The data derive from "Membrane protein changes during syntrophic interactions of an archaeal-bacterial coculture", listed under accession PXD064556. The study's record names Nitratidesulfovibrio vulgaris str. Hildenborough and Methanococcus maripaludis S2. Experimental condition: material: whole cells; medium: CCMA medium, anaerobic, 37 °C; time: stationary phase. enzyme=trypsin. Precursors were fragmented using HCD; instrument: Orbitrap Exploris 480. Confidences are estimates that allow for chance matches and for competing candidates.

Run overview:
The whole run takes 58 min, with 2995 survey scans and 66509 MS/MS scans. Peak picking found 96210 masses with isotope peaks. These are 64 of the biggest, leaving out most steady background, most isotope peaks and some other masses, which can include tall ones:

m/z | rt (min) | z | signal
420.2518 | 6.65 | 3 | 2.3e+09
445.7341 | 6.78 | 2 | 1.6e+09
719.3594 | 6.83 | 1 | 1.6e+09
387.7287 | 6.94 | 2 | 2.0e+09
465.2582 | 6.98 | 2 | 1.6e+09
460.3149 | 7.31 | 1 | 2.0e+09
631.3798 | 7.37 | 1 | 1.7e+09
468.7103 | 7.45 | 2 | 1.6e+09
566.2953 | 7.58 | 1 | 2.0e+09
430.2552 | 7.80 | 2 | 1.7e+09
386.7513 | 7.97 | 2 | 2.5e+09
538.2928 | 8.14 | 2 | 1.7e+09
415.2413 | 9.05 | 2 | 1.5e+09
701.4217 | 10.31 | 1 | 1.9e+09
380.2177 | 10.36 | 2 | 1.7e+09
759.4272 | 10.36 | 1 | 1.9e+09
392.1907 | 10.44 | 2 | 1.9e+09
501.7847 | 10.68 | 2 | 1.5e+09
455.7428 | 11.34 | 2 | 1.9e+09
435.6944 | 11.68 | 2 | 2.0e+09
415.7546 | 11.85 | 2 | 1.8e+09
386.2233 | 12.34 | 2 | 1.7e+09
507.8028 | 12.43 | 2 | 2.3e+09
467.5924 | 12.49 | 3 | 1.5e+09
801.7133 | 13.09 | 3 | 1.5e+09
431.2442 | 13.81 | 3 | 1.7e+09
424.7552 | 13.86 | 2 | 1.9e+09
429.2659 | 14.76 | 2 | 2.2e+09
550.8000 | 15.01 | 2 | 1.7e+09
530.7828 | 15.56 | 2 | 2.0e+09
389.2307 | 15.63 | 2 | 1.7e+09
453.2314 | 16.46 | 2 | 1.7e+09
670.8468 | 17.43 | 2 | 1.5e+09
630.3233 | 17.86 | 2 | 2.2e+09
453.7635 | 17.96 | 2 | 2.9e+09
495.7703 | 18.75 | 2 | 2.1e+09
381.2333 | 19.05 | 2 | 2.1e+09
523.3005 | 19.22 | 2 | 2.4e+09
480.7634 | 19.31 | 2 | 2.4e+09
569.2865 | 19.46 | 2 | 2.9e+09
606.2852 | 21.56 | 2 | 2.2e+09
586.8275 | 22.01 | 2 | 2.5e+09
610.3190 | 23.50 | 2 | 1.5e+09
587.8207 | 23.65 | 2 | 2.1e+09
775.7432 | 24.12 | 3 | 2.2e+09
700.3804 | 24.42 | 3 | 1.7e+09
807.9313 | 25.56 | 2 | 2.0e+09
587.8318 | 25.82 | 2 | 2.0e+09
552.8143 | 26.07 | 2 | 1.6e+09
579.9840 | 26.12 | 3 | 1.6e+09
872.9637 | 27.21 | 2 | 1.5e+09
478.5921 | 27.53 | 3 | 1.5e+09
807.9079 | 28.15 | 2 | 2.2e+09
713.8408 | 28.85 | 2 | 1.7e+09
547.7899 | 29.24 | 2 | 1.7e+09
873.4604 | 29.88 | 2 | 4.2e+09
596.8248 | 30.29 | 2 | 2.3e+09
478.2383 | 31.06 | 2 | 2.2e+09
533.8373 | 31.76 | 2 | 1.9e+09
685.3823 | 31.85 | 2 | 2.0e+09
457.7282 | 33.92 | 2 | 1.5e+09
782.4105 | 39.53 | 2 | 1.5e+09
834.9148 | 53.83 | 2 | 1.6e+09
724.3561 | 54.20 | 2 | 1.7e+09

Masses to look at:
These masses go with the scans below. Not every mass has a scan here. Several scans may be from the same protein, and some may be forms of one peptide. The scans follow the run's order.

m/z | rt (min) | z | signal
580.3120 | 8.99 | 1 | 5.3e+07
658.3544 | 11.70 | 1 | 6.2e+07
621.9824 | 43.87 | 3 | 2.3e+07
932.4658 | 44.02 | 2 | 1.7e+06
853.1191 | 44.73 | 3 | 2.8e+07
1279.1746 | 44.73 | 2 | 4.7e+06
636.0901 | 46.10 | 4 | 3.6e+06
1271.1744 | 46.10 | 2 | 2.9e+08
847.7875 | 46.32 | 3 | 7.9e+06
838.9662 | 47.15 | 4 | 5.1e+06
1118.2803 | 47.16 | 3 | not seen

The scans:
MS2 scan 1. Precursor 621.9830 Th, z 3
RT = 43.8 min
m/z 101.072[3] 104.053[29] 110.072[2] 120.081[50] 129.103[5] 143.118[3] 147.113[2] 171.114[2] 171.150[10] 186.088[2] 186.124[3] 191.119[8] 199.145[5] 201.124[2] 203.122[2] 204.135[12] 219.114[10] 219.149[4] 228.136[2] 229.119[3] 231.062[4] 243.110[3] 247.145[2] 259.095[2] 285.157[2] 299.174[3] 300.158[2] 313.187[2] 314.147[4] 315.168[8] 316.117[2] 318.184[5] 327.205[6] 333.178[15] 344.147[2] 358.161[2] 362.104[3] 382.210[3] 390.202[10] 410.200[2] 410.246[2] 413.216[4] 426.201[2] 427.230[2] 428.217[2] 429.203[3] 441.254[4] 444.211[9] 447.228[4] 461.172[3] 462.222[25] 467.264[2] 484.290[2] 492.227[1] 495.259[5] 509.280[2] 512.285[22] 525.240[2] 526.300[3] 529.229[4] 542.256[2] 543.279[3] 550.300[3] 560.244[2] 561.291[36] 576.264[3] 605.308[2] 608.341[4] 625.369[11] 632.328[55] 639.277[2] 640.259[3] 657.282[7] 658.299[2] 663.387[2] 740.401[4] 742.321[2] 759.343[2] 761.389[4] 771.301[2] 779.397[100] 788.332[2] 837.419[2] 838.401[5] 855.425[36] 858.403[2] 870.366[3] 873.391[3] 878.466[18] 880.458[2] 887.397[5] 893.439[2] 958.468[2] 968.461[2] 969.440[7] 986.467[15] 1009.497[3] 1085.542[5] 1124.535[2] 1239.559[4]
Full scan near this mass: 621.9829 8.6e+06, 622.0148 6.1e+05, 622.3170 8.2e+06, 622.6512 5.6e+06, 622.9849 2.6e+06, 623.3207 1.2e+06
Interpretation: VVQNAIDDMVFAVEEGK, 99%
Annotated peaks: Imm-Q 101.072, Imm-M 104.053, Imm-F 120.081, y1-H2O 129.103, internal AV-CO 143.118, y1 147.113, internal AV 171.114, a2 171.150, internal NA 186.088, y2-H2O 186.124, internal FA-CO 191.119, b2 199.145, internal ID-CO 201.124, y2 204.135, internal FA 219.114, internal VF-CO 219.149, internal VQ 228.136, internal ID 229.119, internal DD 231.062, internal QN 243.110, internal VF 247.145, internal EE 259.095, internal NAI 299.174, internal AID 300.158, internal QNA 314.147, y3-H2O 315.168, internal EEG 316.117, internal VFA 318.184, b3 327.205, y3 333.178, internal IDD 344.147, internal VEE 358.161, internal DDM 362.104, y7^2 390.202, internal VQNA 413.216, internal QNAI 427.230, internal AVEE 429.203, y4-H2O 444.211, internal FAVE 447.228, internal DDMV 461.172, y4 462.222, a5 484.290, b5-NH3 495.259, b5 512.285, y5-H2O 543.279, y5 561.291, b6-NH3 608.341, b6 625.369, y6 632.328, b7 740.401, y7-H2O 761.389, y7 779.397, b8-H2O 837.419, b8-NH3 838.401, b8 855.425, y8 878.466, a9 958.468, b9-H2O 968.461, b9-NH3 969.440, b9 986.467, b10 1085.542, y10 1124.535, y11 1239.559

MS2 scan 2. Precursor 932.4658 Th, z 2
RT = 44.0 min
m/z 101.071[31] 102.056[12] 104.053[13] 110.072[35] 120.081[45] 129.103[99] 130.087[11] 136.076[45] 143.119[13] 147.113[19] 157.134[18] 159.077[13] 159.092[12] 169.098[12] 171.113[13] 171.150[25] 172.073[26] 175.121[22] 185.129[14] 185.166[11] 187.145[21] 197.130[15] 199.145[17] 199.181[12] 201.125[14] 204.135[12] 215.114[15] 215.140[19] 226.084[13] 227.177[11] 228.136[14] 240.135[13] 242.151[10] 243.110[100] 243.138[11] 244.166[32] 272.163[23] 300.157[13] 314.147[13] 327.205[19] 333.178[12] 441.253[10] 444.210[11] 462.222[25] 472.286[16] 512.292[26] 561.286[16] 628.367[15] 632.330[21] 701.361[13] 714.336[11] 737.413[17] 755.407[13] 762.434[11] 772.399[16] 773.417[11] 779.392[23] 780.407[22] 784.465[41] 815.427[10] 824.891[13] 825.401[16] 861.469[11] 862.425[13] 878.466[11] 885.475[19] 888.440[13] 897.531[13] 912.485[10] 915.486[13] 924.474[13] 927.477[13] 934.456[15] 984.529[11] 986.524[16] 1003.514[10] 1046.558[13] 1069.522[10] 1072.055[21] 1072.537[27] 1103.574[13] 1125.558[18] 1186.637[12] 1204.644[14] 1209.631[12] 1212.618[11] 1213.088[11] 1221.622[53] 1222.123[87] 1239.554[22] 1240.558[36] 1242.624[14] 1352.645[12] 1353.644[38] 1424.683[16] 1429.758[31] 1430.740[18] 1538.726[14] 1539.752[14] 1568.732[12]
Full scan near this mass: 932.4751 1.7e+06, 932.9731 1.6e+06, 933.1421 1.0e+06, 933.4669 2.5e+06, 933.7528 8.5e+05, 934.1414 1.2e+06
Same neutral mass as scan 1, in a different charge state and at about the same time. Recurring here: scan 1's y2, y3, y4, y5, y6, y7, y8 and y11.
Interpretation: VVQNAIDDMVFAVEEGK, 99%
Annotated peaks: Imm-Q 101.071, Imm-E 102.056, Imm-M 104.053, Imm-F 120.081, y1-H2O 129.103, y1-NH3 130.087, y1 147.113, a2 171.150, b2 199.145, y2 204.135, b3 327.205, y3 333.178, b4 441.253, y4-H2O 444.210, y4 462.222, y5 561.286, y6 632.330, y7 779.392, y15-NH3^2 824.891, y8 878.466, y11 1239.554, y12 1352.645

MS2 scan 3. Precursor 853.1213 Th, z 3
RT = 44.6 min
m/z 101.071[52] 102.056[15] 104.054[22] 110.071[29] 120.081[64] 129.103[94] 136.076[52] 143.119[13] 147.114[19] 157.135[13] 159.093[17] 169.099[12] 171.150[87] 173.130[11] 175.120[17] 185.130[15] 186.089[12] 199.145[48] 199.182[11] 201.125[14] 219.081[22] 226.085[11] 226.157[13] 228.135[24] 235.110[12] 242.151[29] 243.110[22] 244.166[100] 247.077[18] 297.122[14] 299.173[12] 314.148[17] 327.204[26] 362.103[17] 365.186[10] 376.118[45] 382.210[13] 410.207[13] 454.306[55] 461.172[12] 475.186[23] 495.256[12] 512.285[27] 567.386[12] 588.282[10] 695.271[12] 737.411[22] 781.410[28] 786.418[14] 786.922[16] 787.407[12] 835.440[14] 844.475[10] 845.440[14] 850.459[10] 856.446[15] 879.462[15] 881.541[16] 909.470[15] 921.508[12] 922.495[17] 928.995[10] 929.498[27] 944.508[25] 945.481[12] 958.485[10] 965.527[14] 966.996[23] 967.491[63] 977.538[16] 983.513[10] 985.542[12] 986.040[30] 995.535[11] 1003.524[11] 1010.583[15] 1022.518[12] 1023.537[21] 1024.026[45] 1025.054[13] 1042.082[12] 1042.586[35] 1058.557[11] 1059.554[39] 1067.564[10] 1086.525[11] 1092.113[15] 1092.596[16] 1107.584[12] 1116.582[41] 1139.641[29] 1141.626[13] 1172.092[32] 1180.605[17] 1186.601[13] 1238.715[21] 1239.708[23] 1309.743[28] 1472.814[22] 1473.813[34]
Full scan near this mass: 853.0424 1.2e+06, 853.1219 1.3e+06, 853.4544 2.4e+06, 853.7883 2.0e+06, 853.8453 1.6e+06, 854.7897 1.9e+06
Compared with scan 1, the neutral mass is about 693.41 Da heavier. Shared peaks include scan 1's b2, b3, b5 and y1.
Interpretation: VVQNAIDDM[Oxidation]VFAVEEGKEIPLPK, 99%
Annotated peaks: Imm-Q 101.071, Imm-E 102.056, Imm-M 104.054, Imm-F 120.081, y1-H2O 129.103, y1 147.114, a2 171.150, b2 199.145, y2-H2O 226.157, y2 244.166, internal NAI 299.173, internal QNA 314.148, b3 327.204, y4 454.306, b5-NH3 495.256, b5 512.285, y5 567.386, y8 881.541, y16^2 909.470, y17-NH3^2 958.485, y17^2 966.996, y9 1010.583, y18^2 1023.537, y10 1139.641, y11 1238.715, y11 isotope 1239.708, y12 1309.743

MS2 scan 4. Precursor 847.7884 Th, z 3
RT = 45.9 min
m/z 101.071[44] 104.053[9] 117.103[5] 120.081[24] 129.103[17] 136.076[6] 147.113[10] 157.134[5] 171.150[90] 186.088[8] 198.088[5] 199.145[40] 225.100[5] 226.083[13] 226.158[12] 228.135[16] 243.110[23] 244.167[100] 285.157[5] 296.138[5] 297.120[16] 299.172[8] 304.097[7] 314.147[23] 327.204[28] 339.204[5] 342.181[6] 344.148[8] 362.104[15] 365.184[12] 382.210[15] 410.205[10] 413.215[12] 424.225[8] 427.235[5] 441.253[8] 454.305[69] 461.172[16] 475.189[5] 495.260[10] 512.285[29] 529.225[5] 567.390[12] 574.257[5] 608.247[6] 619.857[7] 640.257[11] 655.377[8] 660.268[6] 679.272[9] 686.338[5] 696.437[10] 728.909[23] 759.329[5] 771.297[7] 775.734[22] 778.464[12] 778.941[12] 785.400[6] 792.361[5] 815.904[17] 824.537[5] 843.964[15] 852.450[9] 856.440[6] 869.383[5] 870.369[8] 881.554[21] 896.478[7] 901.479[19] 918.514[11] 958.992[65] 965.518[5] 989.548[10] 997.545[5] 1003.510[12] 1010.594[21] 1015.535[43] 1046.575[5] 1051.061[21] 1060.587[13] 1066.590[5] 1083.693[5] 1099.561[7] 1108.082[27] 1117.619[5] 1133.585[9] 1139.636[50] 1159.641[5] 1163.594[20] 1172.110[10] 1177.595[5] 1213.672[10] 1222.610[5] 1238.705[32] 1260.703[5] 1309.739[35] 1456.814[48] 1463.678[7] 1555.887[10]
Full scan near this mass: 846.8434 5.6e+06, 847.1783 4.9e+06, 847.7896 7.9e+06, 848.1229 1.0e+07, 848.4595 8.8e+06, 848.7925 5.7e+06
Relative to scan 3, the neutral mass is about 16.00 Da lighter. Recurring here: that scan's y2, y4, y5, y8, y9, y10, y11 and y12. Moved by the same mass, divided by the ion's charge: scan 3's y16^2 to 901.479, y17^2 to 958.992, y18^2 to 1015.535.
Interpretation: VVQNAIDDMVFAVEEGKEIPLPK, 99%
Annotated peaks: Imm-Q 101.071, Imm-M 104.053, Imm-F 120.081, y1-H2O 129.103, y1 147.113, a2 171.150, internal NA 186.088, b2 199.145, y2-H2O 226.158, internal VQ 228.135, internal QN 243.110, y2 244.167, internal NAI 299.172, internal QNA 314.147, b3 327.204, internal VQN 342.181, internal IDD 344.148, internal DDM 362.104, internal VQNA 413.215, b4-NH3 424.225, internal QNAI 427.235, y4 454.305, internal DDMV 461.172, internal IDDM 475.189, b5-NH3 495.260, b5 512.285, y5 567.390, y11^2 619.857, y12^2 655.377, y6 696.437, y13^2 728.909, y15^2 843.964, y8 881.554, y16^2 901.479, y17^2 958.992, y9 1010.594, y18^2 1015.535, y19^2 1051.061, y20-NH3^2 1099.561, y20^2 1108.082, y10 1139.636, y21-NH3^2 1163.594, y21^2 1172.110, y11 1238.705, y12 1309.739, y13 1456.814, y14 1555.887

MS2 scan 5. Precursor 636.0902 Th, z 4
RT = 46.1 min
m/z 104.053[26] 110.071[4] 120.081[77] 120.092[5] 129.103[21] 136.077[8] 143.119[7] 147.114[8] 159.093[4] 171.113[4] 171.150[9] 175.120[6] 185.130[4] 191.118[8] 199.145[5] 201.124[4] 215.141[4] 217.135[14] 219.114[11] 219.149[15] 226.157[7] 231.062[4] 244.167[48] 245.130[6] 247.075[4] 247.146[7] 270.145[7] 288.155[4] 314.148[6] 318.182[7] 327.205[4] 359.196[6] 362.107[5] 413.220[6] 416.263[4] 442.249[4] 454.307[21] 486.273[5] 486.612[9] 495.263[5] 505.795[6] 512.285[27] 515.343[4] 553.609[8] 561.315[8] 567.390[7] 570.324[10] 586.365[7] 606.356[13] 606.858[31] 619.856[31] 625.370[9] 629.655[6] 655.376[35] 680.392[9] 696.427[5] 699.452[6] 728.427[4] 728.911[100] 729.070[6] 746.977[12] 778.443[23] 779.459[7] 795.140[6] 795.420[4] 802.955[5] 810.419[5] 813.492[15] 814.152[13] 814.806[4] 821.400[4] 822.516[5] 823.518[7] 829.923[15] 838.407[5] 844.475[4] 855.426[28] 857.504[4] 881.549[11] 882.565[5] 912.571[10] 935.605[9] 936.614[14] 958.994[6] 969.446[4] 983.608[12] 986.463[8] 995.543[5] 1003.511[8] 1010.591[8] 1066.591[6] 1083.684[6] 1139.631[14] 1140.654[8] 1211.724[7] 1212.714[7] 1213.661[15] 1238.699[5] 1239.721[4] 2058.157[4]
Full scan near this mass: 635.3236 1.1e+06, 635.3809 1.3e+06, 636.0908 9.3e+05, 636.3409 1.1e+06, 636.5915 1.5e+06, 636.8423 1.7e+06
Same neutral mass as scan 4, at another charge and at about the same time. The peaks in common include scan 4's y8, y9, y10, y11, y11^2, y12^2, y13^2 and y17^2.
Interpretation: VVQNAIDDMVFAVEEGKEIPLPK, 99%
Annotated peaks: Imm-M 104.053, Imm-F 120.081, y1-H2O 129.103, internal AV-CO 143.119, y1 147.114, internal AV 171.113, a2 171.150, internal AI 185.130, internal FA-CO 191.118, b2 199.145, internal FA 219.114, internal VF-CO 219.149, y2-H2O 226.157, internal DD 231.062, y2 244.167, internal DM 247.075, internal VF 247.146, internal QNA 314.148, internal VFA 318.182, b3 327.205, y4 454.307, y13^3 486.273, y13^3 isotope 486.612, b5-NH3 495.263, y9^2 505.795, b5 512.285, y10-H2O^2 561.315, y5 567.390, y10^2 570.324, y11^2 619.856, b6 625.370, y12^2 655.376, y6 696.427, y13^2 728.911, y14^2 778.443, b8-NH3 838.407, b8 855.426, y8 881.549, y17^2 958.994, b9-NH3 969.446, b9 986.463, y9 1010.591, y10 1139.631, y11 1238.699

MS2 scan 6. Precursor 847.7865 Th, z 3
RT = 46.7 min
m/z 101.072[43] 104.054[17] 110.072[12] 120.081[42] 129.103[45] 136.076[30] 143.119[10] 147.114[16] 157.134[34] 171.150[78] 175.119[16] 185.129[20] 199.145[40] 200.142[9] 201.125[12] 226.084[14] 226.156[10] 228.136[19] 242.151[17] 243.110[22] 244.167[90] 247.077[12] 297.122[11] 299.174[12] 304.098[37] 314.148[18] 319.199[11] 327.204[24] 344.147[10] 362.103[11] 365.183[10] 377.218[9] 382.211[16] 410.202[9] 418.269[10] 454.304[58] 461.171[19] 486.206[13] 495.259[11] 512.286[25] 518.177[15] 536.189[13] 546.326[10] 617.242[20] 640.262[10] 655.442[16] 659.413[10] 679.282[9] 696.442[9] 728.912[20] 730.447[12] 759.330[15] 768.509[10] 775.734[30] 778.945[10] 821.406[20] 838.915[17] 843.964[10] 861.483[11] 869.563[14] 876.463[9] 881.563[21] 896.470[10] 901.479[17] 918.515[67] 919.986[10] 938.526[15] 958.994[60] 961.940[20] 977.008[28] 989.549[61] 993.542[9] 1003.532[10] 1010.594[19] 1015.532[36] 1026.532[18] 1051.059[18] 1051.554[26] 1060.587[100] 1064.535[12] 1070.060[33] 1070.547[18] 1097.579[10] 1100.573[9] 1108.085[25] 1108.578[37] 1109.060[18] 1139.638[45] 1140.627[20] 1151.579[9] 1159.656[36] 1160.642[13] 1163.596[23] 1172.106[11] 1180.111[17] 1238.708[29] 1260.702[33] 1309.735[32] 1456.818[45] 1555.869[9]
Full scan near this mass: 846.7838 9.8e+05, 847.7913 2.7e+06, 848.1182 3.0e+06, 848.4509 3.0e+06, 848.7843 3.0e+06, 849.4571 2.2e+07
The same precursor as scan 4. Recurring here: scan 4's y14, y15^2, y16^2, y17^2, y18^2, y19^2, y20^2 and y21^2.
Interpretation: VVQNAIDDMVFAVEEGKEIPLPK, 99%
Annotated peaks: Imm-Q 101.072, Imm-M 104.054, Imm-F 120.081, y1-H2O 129.103, y1 147.114, a2 171.150, b2 199.145, y2-H2O 226.156, y2 244.167, internal NAI 299.174, internal QNA 314.148, b3 327.204, internal IDD 344.147, internal DDM 362.103, y4 454.304, internal DDMV 461.171, b5-NH3 495.259, b5 512.286, y6 696.442, y13^2 728.912, y15^2 843.964, y8 881.563, y16^2 901.479, y17^2 958.994, y9 1010.594, y18^2 1015.532, y19^2 1051.059, y19^2 isotope 1051.554, y20^2 1108.085, y20^2 isotope 1108.578, y10 1139.638, y21-NH3^2 1163.596, y21^2 1172.106, y11 1238.708, y12 1309.735, y13 1456.818, y14 1555.869
Probably co-isolated: DMGMTVAAGMAIQVTAK [z=2] - b2 247.077, b3 304.098, y3 319.199, y4 418.269, b5 536.189, y5 546.326, y6 659.413, y7 730.447, y9 918.515, y10 989.549, y11 1060.587, y12 1159.656, y13 1260.702

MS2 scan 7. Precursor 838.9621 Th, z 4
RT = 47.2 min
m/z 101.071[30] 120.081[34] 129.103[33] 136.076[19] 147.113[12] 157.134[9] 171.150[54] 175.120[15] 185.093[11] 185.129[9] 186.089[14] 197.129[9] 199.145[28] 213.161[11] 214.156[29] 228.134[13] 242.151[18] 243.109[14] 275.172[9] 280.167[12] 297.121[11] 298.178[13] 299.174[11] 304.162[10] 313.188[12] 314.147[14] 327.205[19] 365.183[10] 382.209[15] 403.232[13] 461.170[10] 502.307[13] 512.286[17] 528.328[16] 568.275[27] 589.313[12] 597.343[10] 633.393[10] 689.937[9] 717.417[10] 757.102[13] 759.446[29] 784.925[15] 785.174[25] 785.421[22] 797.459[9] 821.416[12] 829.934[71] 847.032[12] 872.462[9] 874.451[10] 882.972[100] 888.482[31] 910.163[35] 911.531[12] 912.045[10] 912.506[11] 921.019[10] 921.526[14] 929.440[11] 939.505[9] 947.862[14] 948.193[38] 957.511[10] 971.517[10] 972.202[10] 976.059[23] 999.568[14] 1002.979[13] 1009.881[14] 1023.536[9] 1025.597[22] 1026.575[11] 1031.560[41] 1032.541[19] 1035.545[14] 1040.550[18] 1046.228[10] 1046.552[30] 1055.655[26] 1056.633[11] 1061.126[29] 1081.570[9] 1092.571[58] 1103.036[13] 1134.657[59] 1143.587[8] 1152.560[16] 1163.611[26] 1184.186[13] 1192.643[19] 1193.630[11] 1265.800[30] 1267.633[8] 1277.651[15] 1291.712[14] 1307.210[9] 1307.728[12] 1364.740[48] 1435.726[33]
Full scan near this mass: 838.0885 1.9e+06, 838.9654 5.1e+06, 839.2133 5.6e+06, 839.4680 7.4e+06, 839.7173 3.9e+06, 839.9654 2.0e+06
Compared with scan 4, the neutral mass is about 811.48 Da heavier. Recurring here: that scan's b2, b3, b5 and y1. Moved by the same mass, divided by the ion's charge: that scan's y2 to 1055.655 (y9 here), y4 to 1265.800 (y11 here), y11^2 to 1025.597 (y18^2 here), y12^2 to 1061.126 (y19^2 here), y13^2 to 1134.657 (y20^2 here).
Interpretation: VVQNAIDDMVFAVEEGKEIPLPKIVITEQK, 99%
Annotated peaks: Imm-Q 101.071, Imm-F 120.081, y1-H2O 129.103, y1 147.113, a2 171.150, b2 199.145, y2 275.172, internal NAI 299.174, internal QNA 314.147, b3 327.205, internal DDMV 461.170, b5 512.286, y9^2 528.328, y11^2 633.393, y12^2 689.937, y6 717.417, y15^2 847.032, y24^3 910.163, y16^2 911.531, b25^3 912.506, y25^3 947.862, y25^3 isotope 948.193, y26^3 971.517, y17^2 976.059, y18^2 1025.597, y9 1055.655, y19^2 1061.126, y20^2 1134.657, y21^2 1184.186, y11 1265.800, y23^2 1307.210, y24^2 1364.740
Probably co-isolated: QIASNAGFEGSIVVER [z=2] - y1 175.120, b2 242.151, y2 304.162, b3 313.188, y3 403.232, y8 888.482, y10 1092.571, y11 1163.611, y12 1277.651, y14 1435.726

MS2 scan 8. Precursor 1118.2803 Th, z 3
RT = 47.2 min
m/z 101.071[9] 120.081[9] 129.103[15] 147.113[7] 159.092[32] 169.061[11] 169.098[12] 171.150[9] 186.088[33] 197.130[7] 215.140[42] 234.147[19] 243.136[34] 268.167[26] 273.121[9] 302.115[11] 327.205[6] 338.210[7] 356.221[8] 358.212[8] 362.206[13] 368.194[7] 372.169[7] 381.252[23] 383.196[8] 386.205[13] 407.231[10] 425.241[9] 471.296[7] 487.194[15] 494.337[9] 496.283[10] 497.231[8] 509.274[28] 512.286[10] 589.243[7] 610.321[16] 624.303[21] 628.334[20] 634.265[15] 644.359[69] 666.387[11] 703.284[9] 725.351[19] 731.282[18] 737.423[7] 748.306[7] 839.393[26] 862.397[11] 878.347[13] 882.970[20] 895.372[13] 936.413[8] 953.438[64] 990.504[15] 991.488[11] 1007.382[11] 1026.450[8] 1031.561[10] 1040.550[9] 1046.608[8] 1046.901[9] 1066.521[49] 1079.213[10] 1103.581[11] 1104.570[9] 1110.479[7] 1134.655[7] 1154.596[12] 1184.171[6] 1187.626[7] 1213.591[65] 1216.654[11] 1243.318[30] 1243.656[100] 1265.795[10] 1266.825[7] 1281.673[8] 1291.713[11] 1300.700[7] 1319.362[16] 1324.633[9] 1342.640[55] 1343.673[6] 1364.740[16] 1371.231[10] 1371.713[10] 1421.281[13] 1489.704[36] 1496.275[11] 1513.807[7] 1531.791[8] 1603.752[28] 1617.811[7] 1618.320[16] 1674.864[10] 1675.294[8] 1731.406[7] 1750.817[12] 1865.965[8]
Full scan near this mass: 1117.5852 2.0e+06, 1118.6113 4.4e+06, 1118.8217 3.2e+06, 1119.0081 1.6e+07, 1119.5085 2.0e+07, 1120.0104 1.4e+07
The same neutral mass as scan 7, in a different charge state and at about the same time. The peaks in common include scan 7's b3, b5, y1, y11, y20^2 and y24^2.
Interpretation: VVQNAIDDMVFAVEEGKEIPLPKIVITEQK, 60%
Annotated peaks: Imm-Q 101.071, Imm-F 120.081, y1-H2O 129.103, y1 147.113, a2 171.150, b3 327.205, y3-H2O 386.205, y8-NH3^2 471.296, b5 512.286, y20^2 1134.655, y11 1265.795, y24^2 1364.740, y25^2 1421.281, y27^2 1513.807
Probably co-isolated: GQWDFNFEFLNNTDFQSK [z=2] - b2 186.088, y2 234.147, y3 362.206, b3 372.169, b4 487.194, y4 509.274, y5 624.303, b5 634.265, y6 725.351, b6 748.306, y7 839.393, y8 953.438, y9 1066.521, y10 1213.591, y11 1342.640, y12 1489.704, y13 1603.752, y14 1750.817

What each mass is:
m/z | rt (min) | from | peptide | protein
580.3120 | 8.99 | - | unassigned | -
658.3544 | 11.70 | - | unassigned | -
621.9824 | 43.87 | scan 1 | VVQNAIDDMVFAVEEGK | mtd
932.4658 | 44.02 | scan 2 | VVQNAIDDMVFAVEEGK | mtd
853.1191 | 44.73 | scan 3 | VVQNAIDDM[Oxidation]VFAVEEGKEIPLPK | mtd
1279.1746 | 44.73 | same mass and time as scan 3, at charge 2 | VVQNAIDDM[Oxidation]VFAVEEGKEIPLPK | mtd
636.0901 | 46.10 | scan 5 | VVQNAIDDMVFAVEEGKEIPLPK | mtd
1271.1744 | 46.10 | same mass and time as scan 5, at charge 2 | VVQNAIDDMVFAVEEGKEIPLPK | mtd
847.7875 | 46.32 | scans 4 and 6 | VVQNAIDDMVFAVEEGKEIPLPK | mtd
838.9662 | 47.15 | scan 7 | VVQNAIDDMVFAVEEGKEIPLPKIVITEQK | mtd
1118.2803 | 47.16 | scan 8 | VVQNAIDDMVFAVEEGKEIPLPKIVITEQK (uncertain) | mtd, if the peptide is right

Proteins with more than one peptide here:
- Scans 1, 2, 3, 4, 5, 6 and 7: 3 peptides of F420-dependent methylenetetrahydromethanopterin dehydrogenase (mtd, Q6M099, Methanococcus maripaludis). These scans cover residues 152-181 of its 277 residues. Scan 8 may belong here too.